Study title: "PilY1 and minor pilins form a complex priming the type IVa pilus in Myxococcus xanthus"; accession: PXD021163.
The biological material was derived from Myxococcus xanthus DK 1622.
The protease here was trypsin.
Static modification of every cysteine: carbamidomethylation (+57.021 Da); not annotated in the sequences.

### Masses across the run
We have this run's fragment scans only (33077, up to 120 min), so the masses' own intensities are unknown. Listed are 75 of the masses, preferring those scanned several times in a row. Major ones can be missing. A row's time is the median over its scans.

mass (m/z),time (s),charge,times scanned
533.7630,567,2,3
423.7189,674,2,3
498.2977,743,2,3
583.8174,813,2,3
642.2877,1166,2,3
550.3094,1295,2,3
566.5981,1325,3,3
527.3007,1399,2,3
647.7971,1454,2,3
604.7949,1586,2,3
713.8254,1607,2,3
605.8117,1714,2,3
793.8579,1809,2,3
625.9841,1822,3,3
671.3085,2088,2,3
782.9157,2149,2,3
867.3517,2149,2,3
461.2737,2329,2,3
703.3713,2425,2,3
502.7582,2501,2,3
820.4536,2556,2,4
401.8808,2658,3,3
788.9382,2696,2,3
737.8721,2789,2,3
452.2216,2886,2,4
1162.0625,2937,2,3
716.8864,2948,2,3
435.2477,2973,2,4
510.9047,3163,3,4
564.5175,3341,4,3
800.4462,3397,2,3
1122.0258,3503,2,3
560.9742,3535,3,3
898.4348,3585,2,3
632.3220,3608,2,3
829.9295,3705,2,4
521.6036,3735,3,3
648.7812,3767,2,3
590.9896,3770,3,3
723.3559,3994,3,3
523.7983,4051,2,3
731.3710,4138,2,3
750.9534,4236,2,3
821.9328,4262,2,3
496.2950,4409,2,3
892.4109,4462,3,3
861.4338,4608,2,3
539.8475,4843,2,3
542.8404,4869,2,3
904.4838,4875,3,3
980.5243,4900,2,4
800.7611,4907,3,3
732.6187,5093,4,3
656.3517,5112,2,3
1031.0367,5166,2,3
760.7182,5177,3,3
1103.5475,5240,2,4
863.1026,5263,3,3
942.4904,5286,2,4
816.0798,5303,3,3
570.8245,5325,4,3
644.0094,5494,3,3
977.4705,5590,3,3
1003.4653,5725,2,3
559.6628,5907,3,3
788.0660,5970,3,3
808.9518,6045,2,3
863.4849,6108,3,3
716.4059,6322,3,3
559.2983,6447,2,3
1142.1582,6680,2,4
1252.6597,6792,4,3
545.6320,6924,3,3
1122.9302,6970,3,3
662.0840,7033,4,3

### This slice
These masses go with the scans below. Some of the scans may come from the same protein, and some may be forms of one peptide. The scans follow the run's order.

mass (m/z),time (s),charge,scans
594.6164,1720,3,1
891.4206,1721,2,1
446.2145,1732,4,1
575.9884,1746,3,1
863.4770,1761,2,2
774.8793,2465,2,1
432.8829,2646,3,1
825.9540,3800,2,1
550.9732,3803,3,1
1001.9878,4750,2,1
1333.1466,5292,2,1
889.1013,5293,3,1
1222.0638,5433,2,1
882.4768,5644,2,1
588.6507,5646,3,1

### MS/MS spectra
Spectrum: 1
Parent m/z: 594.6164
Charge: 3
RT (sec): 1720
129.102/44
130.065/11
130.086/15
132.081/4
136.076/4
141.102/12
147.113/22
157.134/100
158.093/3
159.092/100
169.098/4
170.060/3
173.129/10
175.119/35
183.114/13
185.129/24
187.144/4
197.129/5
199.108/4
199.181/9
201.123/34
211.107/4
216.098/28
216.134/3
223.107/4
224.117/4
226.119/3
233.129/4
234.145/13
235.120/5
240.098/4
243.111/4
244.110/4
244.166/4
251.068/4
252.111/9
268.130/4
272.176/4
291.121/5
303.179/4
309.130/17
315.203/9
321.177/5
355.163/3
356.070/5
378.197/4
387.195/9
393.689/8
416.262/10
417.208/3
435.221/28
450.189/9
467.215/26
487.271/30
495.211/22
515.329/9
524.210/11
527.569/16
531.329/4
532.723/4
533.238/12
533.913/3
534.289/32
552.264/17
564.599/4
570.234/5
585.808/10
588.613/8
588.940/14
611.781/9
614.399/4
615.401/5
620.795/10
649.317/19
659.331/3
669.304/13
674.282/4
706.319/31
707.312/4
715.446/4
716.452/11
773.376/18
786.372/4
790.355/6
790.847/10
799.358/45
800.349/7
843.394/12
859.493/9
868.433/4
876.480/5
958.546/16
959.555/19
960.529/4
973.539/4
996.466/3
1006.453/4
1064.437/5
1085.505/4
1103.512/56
Likeliest peptide: ALWGNHPYGHDVGGSSK, 99%
Protein: Peptidase, M16 (Pitrilysin) family (MXAN_3713, Q1D624)
Peak annotations: 129.102 is y1-H2O | 130.086 is y1-NH3 | 136.076 is imm Y | 147.113 is y1 | 157.134 is a2 | 159.092 is imm W | 185.129 is b2 | 216.134 is y2-H2O | 234.145 is y2 | 235.120 is internal-HP | 244.110 is internal-WG | 252.111 is internal-NH | 309.130 is internal-GNH | 321.177 is y3 | 378.197 is y4 | 393.689 is y8^2+ | 417.208 is y5-H2O | 435.221 is y5 | 495.211 is internal-WGNH | 533.238 is y15^3+ | 534.289 is y6 | 552.264 is y11^2+ | 570.234 is internal-PYGHD | 588.613 is precursor-H2O^3+ | 588.940 is precursor-NH3^3+ | 611.781 is y12-H2O^2+ | 620.795 is y12^2+ | 649.317 is y7 | 669.304 is y13-NH3^2+ | 706.319 is y14^2+ | 786.372 is y8 | 790.355 is y15-H2O^2+ | 790.847 is y15-NH3^2+ | 799.358 is y15^2+ | 843.394 is y9 | 996.466 is b9 | 1006.453 is y10 | 1085.505 is y11-H2O | 1103.512 is y11
Apparently also in the isolation window: EVGGQTVVIQR [z=2] - 175.119 is y1 | 303.179 is y2 | 416.262 is y3 | 515.329 is y4 | 614.399 is y5 | 715.446 is y6

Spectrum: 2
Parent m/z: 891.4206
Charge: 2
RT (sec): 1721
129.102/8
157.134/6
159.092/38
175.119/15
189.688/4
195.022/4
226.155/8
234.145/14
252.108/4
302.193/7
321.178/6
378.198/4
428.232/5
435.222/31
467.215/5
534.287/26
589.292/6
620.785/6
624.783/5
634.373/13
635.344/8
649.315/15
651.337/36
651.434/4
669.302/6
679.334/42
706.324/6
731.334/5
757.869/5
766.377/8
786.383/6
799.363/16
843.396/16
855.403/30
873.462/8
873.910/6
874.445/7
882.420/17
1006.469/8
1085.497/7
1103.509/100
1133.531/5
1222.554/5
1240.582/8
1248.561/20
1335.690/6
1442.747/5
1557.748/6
The same neutral mass as scan 1, in a different charge state and at about the same time. The peaks in common include scan 1's y7, y8, y9, y10, y11, y12^2+, y14^2+ and y15^2+.
Likeliest peptide: ALWGNHPYGHDVGGSSK, 99%
Protein: Peptidase, M16 (Pitrilysin) family (MXAN_3713, Q1D624)
Peak annotations: 129.102 is y1-H2O | 157.134 is a2 | 159.092 is imm W | 234.145 is y2 | 252.108 is internal-NH | 321.178 is y3 | 378.198 is y4 | 428.232 is b4 | 435.222 is y5 | 534.287 is y6 | 620.785 is y12^2+ | 624.783 is b11^2+ | 649.315 is y7 | 651.337 is a6 | 669.302 is y13-NH3^2+ | 679.334 is b6 | 706.324 is y14^2+ | 731.334 is b14^2+ | 786.383 is y8 | 799.363 is y15^2+ | 843.396 is y9 | 882.420 is precursor-H2O^2+ | 1006.469 is y10 | 1085.497 is y11-H2O | 1103.509 is y11 | 1133.531 is b10 | 1222.554 is y12-H2O | 1240.582 is y12 | 1248.561 is b11

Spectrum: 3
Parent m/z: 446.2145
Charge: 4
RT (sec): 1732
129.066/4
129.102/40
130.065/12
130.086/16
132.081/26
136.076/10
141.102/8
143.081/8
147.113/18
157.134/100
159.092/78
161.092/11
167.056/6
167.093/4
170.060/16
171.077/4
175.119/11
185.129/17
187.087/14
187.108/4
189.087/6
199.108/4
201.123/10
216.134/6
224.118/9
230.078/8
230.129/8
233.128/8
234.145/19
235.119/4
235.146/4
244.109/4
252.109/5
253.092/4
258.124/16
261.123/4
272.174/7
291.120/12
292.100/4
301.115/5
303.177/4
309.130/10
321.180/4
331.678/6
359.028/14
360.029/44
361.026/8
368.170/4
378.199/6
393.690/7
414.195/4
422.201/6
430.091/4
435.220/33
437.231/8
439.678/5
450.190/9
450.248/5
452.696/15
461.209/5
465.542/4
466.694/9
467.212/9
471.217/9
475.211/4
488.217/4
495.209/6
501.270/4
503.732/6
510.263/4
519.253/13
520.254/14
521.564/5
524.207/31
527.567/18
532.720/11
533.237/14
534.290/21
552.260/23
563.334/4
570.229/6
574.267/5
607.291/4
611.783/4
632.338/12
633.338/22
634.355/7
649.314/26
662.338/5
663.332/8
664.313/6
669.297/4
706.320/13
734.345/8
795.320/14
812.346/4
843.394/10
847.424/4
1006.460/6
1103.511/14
Same neutral mass as scan 1, in a different charge state and at about the same time. Recurring here: that scan's y7, y8^2+, y9, y10, y11, y11^2+, y14^2+ and y15^3+.
Likeliest peptide: ALWGNHPYGHDVGGSSK, 99%
Protein: Peptidase, M16 (Pitrilysin) family (MXAN_3713, Q1D624)
Peak annotations: 129.102 is y1-H2O | 130.086 is y1-NH3 | 136.076 is imm Y | 147.113 is y1 | 157.134 is a2 | 159.092 is imm W | 161.092 is y3^2+ | 185.129 is b2 | 216.134 is y2-H2O | 233.128 is internal-PY-CO | 234.145 is y2 | 235.119 is internal-HP | 244.109 is internal-WG | 252.109 is internal-NH | 253.092 is internal-HD | 261.123 is internal-PY | 309.130 is internal-GNH | 321.180 is y3 | 378.199 is y4 | 393.690 is y8^2+ | 414.195 is y12^3+ | 422.201 is y9^2+ | 435.220 is y5 | 471.217 is y14^3+ | 495.209 is internal-WGNH | 503.732 is y10^2+ | 533.237 is y15^3+ | 534.290 is y6 | 552.260 is y11^2+ | 570.229 is internal-PYGHD | 611.783 is y12-H2O^2+ | 649.314 is y7 | 669.297 is y13-NH3^2+ | 706.320 is y14^2+ | 843.394 is y9 | 1006.460 is y10 | 1103.511 is y11

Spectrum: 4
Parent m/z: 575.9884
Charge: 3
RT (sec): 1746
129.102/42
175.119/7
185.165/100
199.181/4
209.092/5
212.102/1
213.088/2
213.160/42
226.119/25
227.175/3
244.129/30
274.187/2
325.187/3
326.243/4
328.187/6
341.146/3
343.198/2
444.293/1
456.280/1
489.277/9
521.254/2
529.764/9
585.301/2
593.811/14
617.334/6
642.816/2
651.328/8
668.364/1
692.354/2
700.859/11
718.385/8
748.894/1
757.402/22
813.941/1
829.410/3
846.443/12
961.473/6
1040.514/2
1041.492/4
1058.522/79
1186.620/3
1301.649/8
Likeliest peptide: VIIVDKPDQTQSQVR, 99%
Protein: Peptidase, M16 (Pitrilysin) family (MXAN_3713, Q1D624)
Peak annotations: 175.119 is y1 | 185.165 is a2 | 199.181 is internal-II-CO | 213.088 is internal-PD | 213.160 is b2 | 227.175 is internal-II | 244.129 is internal-DK | 274.187 is y2 | 326.243 is b3 | 328.187 is internal-IVD | 341.146 is internal-PDQ | 343.198 is internal-VDK | 456.280 is internal-IVDK | 489.277 is y4 | 521.254 is y9-NH3^2+ | 529.764 is y9^2+ | 585.301 is y10-NH3^2+ | 593.811 is y10^2+ | 617.334 is y5 | 642.816 is y11-NH3^2+ | 651.328 is y11^2+ | 692.354 is y12-NH3^2+ | 700.859 is y12^2+ | 718.385 is y6 | 748.894 is y13-NH3^2+ | 757.402 is y13^2+ | 813.941 is y14^2+ | 829.410 is y7-NH3 | 846.443 is y7 | 961.473 is y8 | 1040.514 is y9-H2O | 1041.492 is y9-NH3 | 1058.522 is y9 | 1186.620 is y10 | 1301.649 is y11

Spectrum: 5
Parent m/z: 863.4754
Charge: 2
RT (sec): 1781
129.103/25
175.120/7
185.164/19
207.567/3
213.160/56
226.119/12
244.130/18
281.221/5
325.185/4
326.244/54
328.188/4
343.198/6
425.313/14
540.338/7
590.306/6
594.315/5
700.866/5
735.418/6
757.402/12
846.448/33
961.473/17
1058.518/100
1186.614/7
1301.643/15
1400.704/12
The same neutral mass as scan 4, in a different charge state. The peaks in common include that scan's y1, y7, y8, y9, y10, y11, y12^2+ and y13^2+.
Likeliest peptide: VIIVDKPDQTQSQVR, 99%
Protein: Peptidase, M16 (Pitrilysin) family (MXAN_3713, Q1D624)
Peak annotations: 175.120 is y1 | 185.164 is a2 | 213.160 is b2 | 244.130 is internal-DK | 326.244 is b3 | 328.188 is internal-IVD | 343.198 is internal-VDK | 425.313 is b4 | 540.338 is b5 | 700.866 is y12^2+ | 757.402 is y13^2+ | 846.448 is y7 | 961.473 is y8 | 1058.518 is y9 | 1186.614 is y10 | 1301.643 is y11 | 1400.704 is y12

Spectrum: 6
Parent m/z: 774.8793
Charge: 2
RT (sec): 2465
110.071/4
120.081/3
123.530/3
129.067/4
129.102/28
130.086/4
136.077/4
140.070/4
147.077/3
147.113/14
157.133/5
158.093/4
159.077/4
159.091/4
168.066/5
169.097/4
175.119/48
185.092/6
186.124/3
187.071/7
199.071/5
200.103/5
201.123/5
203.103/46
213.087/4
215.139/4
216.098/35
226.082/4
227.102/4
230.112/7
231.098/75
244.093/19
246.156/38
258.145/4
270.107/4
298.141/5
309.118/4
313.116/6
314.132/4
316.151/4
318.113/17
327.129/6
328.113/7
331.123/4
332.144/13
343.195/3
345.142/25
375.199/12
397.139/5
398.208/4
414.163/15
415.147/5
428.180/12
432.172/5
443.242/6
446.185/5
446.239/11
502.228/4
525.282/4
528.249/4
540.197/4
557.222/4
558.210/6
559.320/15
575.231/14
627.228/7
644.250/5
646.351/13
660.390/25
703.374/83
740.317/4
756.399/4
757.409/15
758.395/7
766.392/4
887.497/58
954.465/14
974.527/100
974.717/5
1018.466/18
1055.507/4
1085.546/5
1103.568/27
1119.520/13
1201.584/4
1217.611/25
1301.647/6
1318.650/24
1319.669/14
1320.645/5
Likeliest peptide: TETNESIAGSIAEAR, 99%
Protein: Peptidase, M16 (Pitrilysin) family (MXAN_3713, Q1D624)
Peak annotations: 129.067 is internal-AG | 158.093 is y1-NH3 | 175.119 is y1 | 201.123 is internal-SI | 203.103 is a2 | 213.087 is b2-H2O | 216.098 is internal-TN | 226.082 is internal-NE-H2O | 231.098 is b2 | 244.093 is internal-NE | 246.156 is y2 | 258.145 is internal-GSI | 313.116 is internal-NES-H2O | 314.132 is b3-H2O | 327.129 is internal-ETN-H2O | 331.123 is internal-NES | 332.144 is b3 | 345.142 is internal-ETN | 375.199 is y3 | 428.180 is b4-H2O | 432.172 is internal-TNES | 446.185 is b4 | 446.239 is y4 | 557.222 is b5-H2O | 558.210 is b5-NH3 | 559.320 is y5 | 575.231 is b5 | 644.250 is b6-H2O | 646.351 is y6 | 703.374 is y7 | 756.399 is y8-H2O | 887.497 is y9 | 974.527 is y10 | 1103.568 is y11 | 1217.611 is y12 | 1318.650 is y13

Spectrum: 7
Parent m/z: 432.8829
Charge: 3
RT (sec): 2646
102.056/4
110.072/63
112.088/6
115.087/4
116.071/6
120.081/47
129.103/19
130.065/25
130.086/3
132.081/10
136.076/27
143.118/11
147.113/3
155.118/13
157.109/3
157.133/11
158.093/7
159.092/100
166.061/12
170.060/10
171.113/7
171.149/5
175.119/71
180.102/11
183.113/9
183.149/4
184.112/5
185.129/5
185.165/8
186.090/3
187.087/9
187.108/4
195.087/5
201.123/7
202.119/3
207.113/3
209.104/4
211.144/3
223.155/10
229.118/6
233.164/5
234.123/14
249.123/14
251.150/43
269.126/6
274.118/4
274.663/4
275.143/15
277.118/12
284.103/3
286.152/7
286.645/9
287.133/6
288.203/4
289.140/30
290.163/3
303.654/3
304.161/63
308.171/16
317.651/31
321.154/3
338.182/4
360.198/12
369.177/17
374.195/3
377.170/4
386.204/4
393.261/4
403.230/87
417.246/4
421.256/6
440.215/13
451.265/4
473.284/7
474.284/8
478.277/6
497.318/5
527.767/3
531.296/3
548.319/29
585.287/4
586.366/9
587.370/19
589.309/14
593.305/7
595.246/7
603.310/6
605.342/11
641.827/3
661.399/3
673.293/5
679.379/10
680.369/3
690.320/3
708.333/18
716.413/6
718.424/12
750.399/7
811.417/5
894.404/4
Likeliest peptide: LHGLGDDWVER, 99%
Protein: Peptidase, M16 (Pitrilysin) family (MXAN_3713, Q1D624)
Peak annotations: 102.056 is imm E | 110.072 is imm H | 112.088 is imm R-NH3 | 143.118 is internal-GL-CO | 157.109 is y1-H2O | 158.093 is y1-NH3 | 159.092 is imm W | 171.113 is internal-GL | 175.119 is y1 | 195.087 is internal-HG | 201.123 is internal-VE-CO | 202.119 is y3^2+ | 223.155 is a2 | 229.118 is internal-VE | 251.150 is b2 | 286.152 is y2-H2O | 286.645 is y4-NH3^2+ | 287.133 is y2-NH3 | 290.163 is b3-H2O | 304.161 is y2 | 308.171 is b3 | 386.204 is y3-NH3 | 393.261 is a4 | 403.230 is y3 | 421.256 is b4 | 478.277 is b5 | 589.309 is y4 | 593.305 is b6 | 690.320 is b7-H2O | 708.333 is b7 | 894.404 is b8

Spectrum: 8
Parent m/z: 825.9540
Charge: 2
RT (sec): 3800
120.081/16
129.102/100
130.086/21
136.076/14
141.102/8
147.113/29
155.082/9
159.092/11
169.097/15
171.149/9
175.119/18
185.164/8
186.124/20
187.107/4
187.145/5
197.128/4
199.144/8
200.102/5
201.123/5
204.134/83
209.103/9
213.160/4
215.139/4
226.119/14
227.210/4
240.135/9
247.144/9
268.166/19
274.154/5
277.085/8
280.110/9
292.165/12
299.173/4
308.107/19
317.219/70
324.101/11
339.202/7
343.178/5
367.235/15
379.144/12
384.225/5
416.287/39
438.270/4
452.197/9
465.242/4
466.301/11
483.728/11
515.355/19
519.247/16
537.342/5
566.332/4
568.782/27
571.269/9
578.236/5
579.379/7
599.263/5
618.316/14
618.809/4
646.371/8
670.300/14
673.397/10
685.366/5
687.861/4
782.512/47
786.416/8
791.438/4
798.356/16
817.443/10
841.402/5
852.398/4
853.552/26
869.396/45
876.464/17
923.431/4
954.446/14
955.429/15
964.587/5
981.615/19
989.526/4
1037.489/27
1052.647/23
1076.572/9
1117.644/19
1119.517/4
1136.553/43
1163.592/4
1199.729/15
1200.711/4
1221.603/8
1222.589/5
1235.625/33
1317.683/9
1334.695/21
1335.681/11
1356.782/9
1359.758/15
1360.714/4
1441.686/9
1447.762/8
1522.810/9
Likeliest peptide: KYCFAQAPAVVVLGK, 99%
Protein: Peptidase, M16 (Pitrilysin) family (MXAN_3713, Q1D624)
Peak annotations: 120.081 is imm F | 129.102 is y1-H2O | 130.086 is y1-NH3 | 136.076 is imm Y | 141.102 is internal-AP-CO | 147.113 is y1 | 169.097 is internal-AP | 171.149 is internal-VV-CO | 185.164 is internal-VL-CO | 186.124 is y2-H2O | 187.107 is y2-NH3 | 199.144 is internal-VV | 200.102 is internal-AQ | 204.134 is y2 | 213.160 is internal-VL | 240.135 is internal-APA | 268.166 is internal-PAV | 274.154 is b2-H2O | 280.110 is internal-CF-CO | 292.165 is b2 | 308.107 is internal-CF | 317.219 is y3 | 324.101 is internal-YC | 339.202 is internal-APAV | 367.235 is internal-PAVV | 379.144 is internal-CFA | 416.287 is y4 | 452.197 is b3 | 466.301 is internal-PAVVV | 483.728 is b8^2+ | 515.355 is y5 | 519.247 is b9^2+ | 568.782 is b10^2+ | 571.269 is a4 | 599.263 is b4 | 618.316 is b11^2+ | 670.300 is b5 | 782.512 is y8 | 798.356 is b6 | 817.443 is precursor-NH3^2+ | 841.402 is a7 | 853.552 is y9 | 869.396 is b7 | 964.587 is y10-NH3 | 981.615 is y10 | 1037.489 is b9 | 1052.647 is y11 | 1136.553 is b10 | 1235.625 is b11 | 1334.695 is b12 | 1359.758 is y13 | 1522.810 is y14

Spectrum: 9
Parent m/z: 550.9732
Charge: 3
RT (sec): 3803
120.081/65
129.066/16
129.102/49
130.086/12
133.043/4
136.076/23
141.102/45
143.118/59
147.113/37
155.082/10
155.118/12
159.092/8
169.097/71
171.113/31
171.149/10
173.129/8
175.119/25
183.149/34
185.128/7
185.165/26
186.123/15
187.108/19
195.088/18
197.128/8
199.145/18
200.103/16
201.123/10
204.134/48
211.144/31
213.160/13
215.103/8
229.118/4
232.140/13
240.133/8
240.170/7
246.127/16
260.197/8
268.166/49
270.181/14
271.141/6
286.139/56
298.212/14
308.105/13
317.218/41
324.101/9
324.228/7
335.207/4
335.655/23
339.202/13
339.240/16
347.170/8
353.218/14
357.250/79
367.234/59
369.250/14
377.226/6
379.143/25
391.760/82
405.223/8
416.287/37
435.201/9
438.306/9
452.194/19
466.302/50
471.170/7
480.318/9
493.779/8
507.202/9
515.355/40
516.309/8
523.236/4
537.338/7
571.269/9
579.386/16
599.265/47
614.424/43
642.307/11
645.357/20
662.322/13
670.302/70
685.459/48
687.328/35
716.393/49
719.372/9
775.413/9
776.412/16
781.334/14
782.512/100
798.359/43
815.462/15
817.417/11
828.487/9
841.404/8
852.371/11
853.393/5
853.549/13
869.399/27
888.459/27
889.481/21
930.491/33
Same neutral mass as scan 8, at another charge and at about the same time. Shared peaks include scan 8's b7, y1, y2, y3, y4, y5, y8 and y9.
Likeliest peptide: KYCFAQAPAVVVLGK, 99%
Protein: Peptidase, M16 (Pitrilysin) family (MXAN_3713, Q1D624)
Peak annotations: 120.081 is imm F | 129.102 is y1-H2O | 130.086 is y1-NH3 | 133.043 is imm C(cam) | 136.076 is imm Y | 147.113 is y1 | 186.123 is y2-H2O | 187.108 is y2-NH3 | 204.134 is y2 | 240.133 is internal-APA | 268.166 is internal-PAV | 270.181 is internal-AVV | 271.141 is internal-AQA | 298.212 is internal-VVV | 317.218 is y3 | 335.655 is b5^2+ | 339.202 is internal-APAV | 347.170 is internal-FAQ | 367.234 is internal-PAVV | 369.250 is internal-AVVV | 379.143 is internal-CFA | 391.760 is y8^2+ | 416.287 is y4 | 435.201 is b7^2+ | 452.194 is b3 | 466.302 is internal-PAVVV | 471.170 is internal-YCF | 507.202 is internal-CFAQ | 515.355 is y5 | 571.269 is a4 | 579.386 is internal-PAVVVL | 599.265 is b4 | 614.424 is y6 | 642.307 is a5 | 670.302 is b5 | 685.459 is y7 | 781.334 is b6-NH3 | 782.512 is y8 | 798.359 is b6 | 841.404 is a7 | 852.371 is b7-NH3 | 853.549 is y9 | 869.399 is b7

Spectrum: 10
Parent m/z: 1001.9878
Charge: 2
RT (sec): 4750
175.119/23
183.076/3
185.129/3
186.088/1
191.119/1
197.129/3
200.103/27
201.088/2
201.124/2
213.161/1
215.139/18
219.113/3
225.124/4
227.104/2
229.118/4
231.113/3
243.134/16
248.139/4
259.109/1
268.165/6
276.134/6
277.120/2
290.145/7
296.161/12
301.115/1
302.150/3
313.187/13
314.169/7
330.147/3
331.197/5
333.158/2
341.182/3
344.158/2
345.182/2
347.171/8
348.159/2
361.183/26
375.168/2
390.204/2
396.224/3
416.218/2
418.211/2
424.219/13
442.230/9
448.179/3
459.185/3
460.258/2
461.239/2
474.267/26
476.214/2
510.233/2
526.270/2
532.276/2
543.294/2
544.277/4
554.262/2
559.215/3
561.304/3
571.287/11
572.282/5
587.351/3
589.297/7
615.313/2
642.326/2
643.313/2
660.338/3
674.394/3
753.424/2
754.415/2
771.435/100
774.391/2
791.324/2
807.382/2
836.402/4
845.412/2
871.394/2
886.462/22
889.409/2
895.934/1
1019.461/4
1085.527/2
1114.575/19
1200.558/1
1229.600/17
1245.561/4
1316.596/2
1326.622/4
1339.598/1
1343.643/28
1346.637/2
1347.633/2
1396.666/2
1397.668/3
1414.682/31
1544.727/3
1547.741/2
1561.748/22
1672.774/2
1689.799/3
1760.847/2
Likeliest peptide: ELAQFANDLDDPSIIADR, 99%
Protein: Peptidase, M16 (Pitrilysin) family (MXAN_3713, Q1D624)
Peak annotations: 175.119 is y1 | 185.129 is internal-LA | 186.088 is internal-AN | 191.119 is internal-FA-CO | 200.103 is internal-AQ | 201.124 is internal-SI | 215.139 is a2 | 219.113 is internal-FA | 225.124 is b2-H2O | 229.118 is internal-DL | 243.134 is b2 | 248.139 is internal-QF-CO | 276.134 is internal-QF | 290.145 is y2 | 296.161 is b3-H2O | 301.115 is internal-AND | 313.187 is internal-LAQ | 314.169 is b3 | 333.158 is internal-FAN | 344.158 is y3-NH3 | 347.171 is internal-AQF | 361.183 is y3 | 418.211 is internal-AQFA | 424.219 is b4-H2O | 442.230 is b4 | 448.179 is internal-FAND | 460.258 is internal-LAQF | 474.267 is y4 | 561.304 is a5 | 571.287 is b5-H2O | 587.351 is y5 | 589.297 is b5 | 642.326 is b6-H2O | 643.313 is b6-NH3 | 660.338 is b6 | 753.424 is y7-H2O | 754.415 is y7-NH3 | 771.435 is y7 | 836.402 is y15-H2O^2+ | 845.412 is y15^2+ | 871.394 is b8-H2O | 886.462 is y8 | 889.409 is b8 | 1114.575 is y10 | 1229.600 is y11 | 1326.622 is y12-NH3 | 1343.643 is y12 | 1396.666 is y13-H2O | 1414.682 is y13 | 1544.727 is y14-NH3 | 1561.748 is y14 | 1672.774 is y15-NH3 | 1689.799 is y15 | 1760.847 is y16

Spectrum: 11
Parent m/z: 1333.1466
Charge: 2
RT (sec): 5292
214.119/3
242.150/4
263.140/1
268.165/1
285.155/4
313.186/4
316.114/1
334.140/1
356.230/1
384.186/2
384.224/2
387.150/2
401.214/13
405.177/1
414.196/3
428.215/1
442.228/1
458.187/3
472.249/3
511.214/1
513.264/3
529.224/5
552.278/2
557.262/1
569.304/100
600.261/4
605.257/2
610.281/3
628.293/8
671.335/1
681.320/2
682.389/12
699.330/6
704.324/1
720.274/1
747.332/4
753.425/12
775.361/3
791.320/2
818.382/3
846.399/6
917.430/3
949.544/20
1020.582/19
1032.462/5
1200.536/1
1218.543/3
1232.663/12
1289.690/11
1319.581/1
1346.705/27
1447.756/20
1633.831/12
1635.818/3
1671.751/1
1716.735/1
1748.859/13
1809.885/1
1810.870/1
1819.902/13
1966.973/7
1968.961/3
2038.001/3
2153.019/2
Likeliest peptide: VAAAAEDAFADWTGGPDAPVAIPAPER, 99%
Protein: Peptidase, M16 (Pitrilysin) family (MXAN_3713, Q1D624)
Peak annotations: 214.119 is internal-AAA | 242.150 is b3 | 268.165 is internal-APV | 285.155 is internal-AAAA | 313.186 is b4 | 316.114 is internal-AED | 334.140 is internal-DAF | 356.230 is a5 | 384.186 is y3-NH3 | 384.224 is b5 | 387.150 is internal-AAED | 401.214 is y3 | 405.177 is internal-DAFA | 472.249 is y4 | 513.264 is b6 | 552.278 is y5-NH3 | 569.304 is y5 | 610.281 is b7-H2O | 628.293 is b7 | 671.335 is a8 | 681.320 is b8-H2O | 682.389 is y6 | 699.330 is b8 | 753.425 is y7 | 846.399 is b9 | 917.430 is b10 | 949.544 is y9 | 1020.582 is y10 | 1032.462 is b11 | 1200.536 is b12-H2O | 1218.543 is b12 | 1232.663 is y12 | 1289.690 is y13 | 1319.581 is b13 | 1346.705 is y14 | 1447.756 is y15 | 1633.831 is y16 | 1716.735 is b18 | 1748.859 is y17 | 1819.902 is y18 | 1966.973 is y19 | 2038.001 is y20 | 2153.019 is y21

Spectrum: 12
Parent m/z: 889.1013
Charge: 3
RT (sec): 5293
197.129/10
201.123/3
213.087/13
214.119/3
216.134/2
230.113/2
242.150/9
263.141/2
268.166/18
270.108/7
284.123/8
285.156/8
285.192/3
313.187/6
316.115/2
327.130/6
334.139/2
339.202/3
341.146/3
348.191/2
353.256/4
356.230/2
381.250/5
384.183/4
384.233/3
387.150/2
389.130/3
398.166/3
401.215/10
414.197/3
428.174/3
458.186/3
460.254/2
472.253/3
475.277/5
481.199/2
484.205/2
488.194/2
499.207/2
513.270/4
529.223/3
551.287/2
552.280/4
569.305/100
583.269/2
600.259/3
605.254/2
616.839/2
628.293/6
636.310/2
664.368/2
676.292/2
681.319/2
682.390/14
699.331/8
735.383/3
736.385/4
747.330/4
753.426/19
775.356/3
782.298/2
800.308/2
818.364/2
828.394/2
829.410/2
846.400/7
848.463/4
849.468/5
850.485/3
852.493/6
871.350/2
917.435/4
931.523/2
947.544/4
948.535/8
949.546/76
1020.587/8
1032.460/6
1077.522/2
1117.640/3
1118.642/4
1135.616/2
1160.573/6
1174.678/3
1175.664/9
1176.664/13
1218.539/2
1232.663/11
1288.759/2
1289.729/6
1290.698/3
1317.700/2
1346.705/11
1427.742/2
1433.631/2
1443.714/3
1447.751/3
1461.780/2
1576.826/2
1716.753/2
Same neutral mass as scan 11, at another charge and at about the same time. Recurring here: that scan's y5, y6, y7, y9, y10, y12, y14 and y15.
Likeliest peptide: VAAAAEDAFADWTGGPDAPVAIPAPER, 99%
Protein: Peptidase, M16 (Pitrilysin) family (MXAN_3713, Q1D624)
Peak annotations: 197.129 is internal-PV | 213.087 is internal-PD | 214.119 is internal-AAA | 242.150 is b3 | 268.166 is internal-APV | 270.108 is internal-GPD | 284.123 is internal-PDA | 285.156 is y5^2+ | 285.192 is a4 | 313.187 is b4 | 316.115 is internal-AED | 327.130 is internal-GGPD | 334.139 is internal-DAF | 339.202 is internal-APVA | 341.146 is internal-GPDA | 381.250 is internal-PVAI | 387.150 is internal-AAED | 401.215 is y3 | 472.253 is y4 | 475.277 is y9^2+ | 513.270 is b6 | 551.287 is internal-PDAPVA | 552.280 is y5-NH3 | 569.305 is y5 | 616.839 is y12^2+ | 628.293 is b7 | 681.319 is b8-H2O | 682.390 is y6 | 699.331 is b8 | 753.426 is y7 | 828.394 is b9-H2O | 846.400 is b9 | 852.493 is y8 | 917.435 is b10 | 949.546 is y9 | 1020.587 is y10 | 1032.460 is b11 | 1135.616 is y11 | 1218.539 is b12 | 1232.663 is y12 | 1346.705 is y14 | 1433.631 is b15 | 1447.751 is y15 | 1716.753 is b18

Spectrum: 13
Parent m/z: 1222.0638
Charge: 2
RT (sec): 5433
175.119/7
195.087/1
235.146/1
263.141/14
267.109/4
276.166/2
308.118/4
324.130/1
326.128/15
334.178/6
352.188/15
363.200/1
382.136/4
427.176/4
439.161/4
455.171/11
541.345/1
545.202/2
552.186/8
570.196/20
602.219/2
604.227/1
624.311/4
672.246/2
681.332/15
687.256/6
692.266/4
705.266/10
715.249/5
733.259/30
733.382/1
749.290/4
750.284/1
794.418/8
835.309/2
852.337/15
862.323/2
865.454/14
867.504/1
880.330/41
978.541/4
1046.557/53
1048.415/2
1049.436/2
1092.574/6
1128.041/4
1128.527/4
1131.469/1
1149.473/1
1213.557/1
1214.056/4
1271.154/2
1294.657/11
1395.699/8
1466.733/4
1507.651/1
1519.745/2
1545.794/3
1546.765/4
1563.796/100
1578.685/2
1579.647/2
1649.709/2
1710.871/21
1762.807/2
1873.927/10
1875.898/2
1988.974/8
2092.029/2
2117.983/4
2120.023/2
Likeliest peptide: MGHEDYFPATAMNIALGGGFTSR, 99%
Protein: Peptidase, M16 (Pitrilysin) family (MXAN_3713, Q1D624)
Peak annotations: 175.119 is y1 | 195.087 is internal-GH | 267.109 is internal-HE | 308.118 is b3-H2O | 324.130 is internal-GHE | 326.128 is b3 | 363.200 is y3 | 382.136 is internal-HED | 427.176 is a4 | 439.161 is internal-GHED | 455.171 is b4 | 545.202 is internal-HEDY | 552.186 is b5-H2O | 570.196 is b5 | 624.311 is y6 | 681.332 is y7 | 705.266 is a6 | 715.249 is b6-H2O | 733.259 is b6 | 794.418 is y8 | 852.337 is a7 | 862.323 is b7-H2O | 865.454 is y9 | 880.330 is b7 | 978.541 is y10 | 1048.415 is b9 | 1092.574 is y11 | 1128.041 is y21^2+ | 1131.469 is b10-H2O | 1149.473 is b10 | 1213.557 is precursor-NH3^2+ | 1294.657 is y13 | 1395.699 is y14 | 1466.733 is y15 | 1545.794 is y16-H2O | 1546.765 is y16-NH3 | 1563.796 is y16 | 1578.685 is b14 | 1649.709 is b15 | 1710.871 is y17 | 1762.807 is b16 | 1873.927 is y18 | 1988.974 is y19 | 2117.983 is y20

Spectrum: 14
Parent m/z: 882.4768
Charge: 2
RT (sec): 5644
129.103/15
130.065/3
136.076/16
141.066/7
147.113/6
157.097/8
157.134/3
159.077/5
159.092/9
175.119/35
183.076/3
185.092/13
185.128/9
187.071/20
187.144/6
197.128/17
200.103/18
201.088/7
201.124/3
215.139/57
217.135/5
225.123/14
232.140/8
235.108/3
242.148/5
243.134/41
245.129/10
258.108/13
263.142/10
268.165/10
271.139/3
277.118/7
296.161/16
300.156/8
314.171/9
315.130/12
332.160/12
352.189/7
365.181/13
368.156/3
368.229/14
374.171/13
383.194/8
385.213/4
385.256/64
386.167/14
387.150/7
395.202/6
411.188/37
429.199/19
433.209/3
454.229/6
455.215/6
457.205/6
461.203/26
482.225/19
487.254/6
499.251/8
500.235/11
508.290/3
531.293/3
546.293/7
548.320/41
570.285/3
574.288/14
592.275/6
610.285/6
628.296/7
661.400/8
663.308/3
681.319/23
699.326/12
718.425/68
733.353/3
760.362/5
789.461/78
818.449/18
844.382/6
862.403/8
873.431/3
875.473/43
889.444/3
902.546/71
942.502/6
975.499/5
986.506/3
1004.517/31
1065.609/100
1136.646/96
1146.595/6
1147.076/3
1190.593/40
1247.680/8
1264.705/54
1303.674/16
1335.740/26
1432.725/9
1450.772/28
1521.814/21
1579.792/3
Likeliest peptide: ELADAQAYLAGLYPLR, 90%
Protein: Peptidase, M16 (Pitrilysin) family (MXAN_3713, Q1D624)
Peak annotations: 136.076 is imm Y | 157.134 is internal-LA-CO | 159.077 is internal-AD-CO | 175.119 is y1 | 185.128 is internal-LA | 187.071 is internal-AD | 200.103 is internal-AQ | 215.139 is a2 | 225.123 is b2-H2O | 235.108 is internal-AY | 242.148 is internal-LAG | 243.134 is b2 | 258.108 is internal-ADA | 271.139 is internal-AQA | 296.161 is b3-H2O | 300.156 is internal-LAD | 314.171 is b3 | 315.130 is internal-DAQ | 368.229 is y3-NH3 | 385.256 is y3 | 386.167 is internal-ADAQ | 411.188 is b4-H2O | 429.199 is b4 | 482.225 is b5-H2O | 500.235 is b5 | 531.293 is y4-NH3 | 548.320 is y4 | 610.285 is b6-H2O | 628.296 is b6 | 661.400 is y5 | 681.319 is b7-H2O | 699.326 is b7 | 718.425 is y6 | 789.461 is y7 | 844.382 is b8-H2O | 902.546 is y8 | 1065.609 is y9 | 1136.646 is y10 | 1247.680 is y11-NH3 | 1264.705 is y11 | 1335.740 is y12 | 1450.772 is y13 | 1521.814 is y14
Apparently also in the isolation window: SPFELWEGPGGVLYGR [z=2] - 185.092 is b2 | 232.140 is y2 | 332.160 is b3 | 395.202 is y3 | 461.203 is b4 | 508.290 is y4 | 574.288 is b5 | 760.362 is b6 | 818.449 is y8 | 875.473 is y9 | 1004.517 is y10 | 1190.593 is y11 | 1303.674 is y12 | 1432.725 is y13 | 1579.792 is y14

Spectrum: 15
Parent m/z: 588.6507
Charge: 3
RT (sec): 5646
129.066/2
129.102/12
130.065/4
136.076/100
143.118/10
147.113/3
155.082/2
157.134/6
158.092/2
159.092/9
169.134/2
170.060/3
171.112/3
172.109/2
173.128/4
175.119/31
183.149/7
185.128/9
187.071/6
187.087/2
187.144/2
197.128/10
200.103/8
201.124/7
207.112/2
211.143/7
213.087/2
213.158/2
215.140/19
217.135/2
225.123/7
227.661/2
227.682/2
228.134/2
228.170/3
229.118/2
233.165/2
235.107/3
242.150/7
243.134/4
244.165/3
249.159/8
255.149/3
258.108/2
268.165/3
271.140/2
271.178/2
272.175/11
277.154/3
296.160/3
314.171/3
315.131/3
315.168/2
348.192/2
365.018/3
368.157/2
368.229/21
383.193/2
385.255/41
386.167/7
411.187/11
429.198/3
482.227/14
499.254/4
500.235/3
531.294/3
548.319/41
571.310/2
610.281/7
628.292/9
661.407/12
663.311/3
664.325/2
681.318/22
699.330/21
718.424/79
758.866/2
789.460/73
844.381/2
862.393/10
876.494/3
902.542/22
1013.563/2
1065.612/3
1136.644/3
Same neutral mass as scan 14, in a different charge state and at about the same time. The peaks in common include that scan's y3, y4, y5, y6, y7, y8, y9 and y10.
Likeliest peptide: ELADAQAYLAGLYPLR, 99%
Protein: Peptidase, M16 (Pitrilysin) family (MXAN_3713, Q1D624)
Peak annotations: 129.066 is internal-AG | 136.076 is imm Y | 143.118 is internal-GL-CO | 157.134 is internal-LA-CO | 158.092 is y1-NH3 | 171.112 is internal-GL | 172.109 is internal-AQ-CO | 175.119 is y1 | 183.149 is internal-PL-CO | 185.128 is internal-LA | 187.071 is internal-AD | 200.103 is internal-AQ | 207.112 is internal-AY-CO | 211.143 is internal-PL | 215.140 is a2 | 225.123 is b2-H2O | 235.107 is internal-AY | 242.150 is internal-LAG | 243.134 is b2 | 249.159 is internal-YL-CO | 258.108 is internal-ADA | 271.140 is internal-AQA | 271.178 is y2-NH3 | 277.154 is internal-YL | 296.160 is b3-H2O | 314.171 is b3 | 315.131 is internal-DAQ | 348.192 is internal-AYL | 368.229 is y3-NH3 | 385.255 is y3 | 386.167 is internal-ADAQ | 411.187 is b4-H2O | 429.198 is b4 | 482.227 is b5-H2O | 500.235 is b5 | 531.294 is y4-NH3 | 548.319 is y4 | 610.281 is b6-H2O | 628.292 is b6 | 661.407 is y5 | 681.318 is b7-H2O | 699.330 is b7 | 718.424 is y6 | 789.460 is y7 | 844.381 is b8-H2O | 862.393 is b8 | 902.542 is y8 | 1065.612 is y9 | 1136.644 is y10

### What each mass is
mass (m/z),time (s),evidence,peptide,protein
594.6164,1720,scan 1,ALWGNHPYGHDVGGSSK,"Peptidase, M16 (Pitrilysin) family (Q1D624)"
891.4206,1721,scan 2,ALWGNHPYGHDVGGSSK,"Peptidase, M16 (Pitrilysin) family (Q1D624)"
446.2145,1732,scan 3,ALWGNHPYGHDVGGSSK,"Peptidase, M16 (Pitrilysin) family (Q1D624)"
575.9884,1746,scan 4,VIIVDKPDQTQSQVR,"Peptidase, M16 (Pitrilysin) family (Q1D624)"
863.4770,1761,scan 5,VIIVDKPDQTQSQVR,"Peptidase, M16 (Pitrilysin) family (Q1D624)"
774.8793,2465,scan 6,TETNESIAGSIAEAR,"Peptidase, M16 (Pitrilysin) family (Q1D624)"
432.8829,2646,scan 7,LHGLGDDWVER,"Peptidase, M16 (Pitrilysin) family (Q1D624)"
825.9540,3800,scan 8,KYCFAQAPAVVVLGK,"Peptidase, M16 (Pitrilysin) family (Q1D624)"
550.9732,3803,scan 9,KYCFAQAPAVVVLGK,"Peptidase, M16 (Pitrilysin) family (Q1D624)"
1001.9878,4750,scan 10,ELAQFANDLDDPSIIADR,"Peptidase, M16 (Pitrilysin) family (Q1D624)"
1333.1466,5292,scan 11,VAAAAEDAFADWTGGPDAPVAIPAPER,"Peptidase, M16 (Pitrilysin) family (Q1D624)"
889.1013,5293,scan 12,VAAAAEDAFADWTGGPDAPVAIPAPER,"Peptidase, M16 (Pitrilysin) family (Q1D624)"
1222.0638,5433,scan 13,MGHEDYFPATAMNIALGGGFTSR,"Peptidase, M16 (Pitrilysin) family (Q1D624)"
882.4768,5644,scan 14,ELADAQAYLAGLYPLR,"Peptidase, M16 (Pitrilysin) family (Q1D624)"
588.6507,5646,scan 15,ELADAQAYLAGLYPLR,"Peptidase, M16 (Pitrilysin) family (Q1D624)"

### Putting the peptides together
- Scans 1, 2, 3, 4, 5, 6, 7, 8, 9, 10, 11, 12, 13, 14 and 15: 9 peptides of Peptidase, M16 (Pitrilysin) family (MXAN_3713, Q1D624). These scans cover residues 169-186, 191-207, 243-269, 276-290, 298-320, 382-423 and 442-456 of its 479 residues.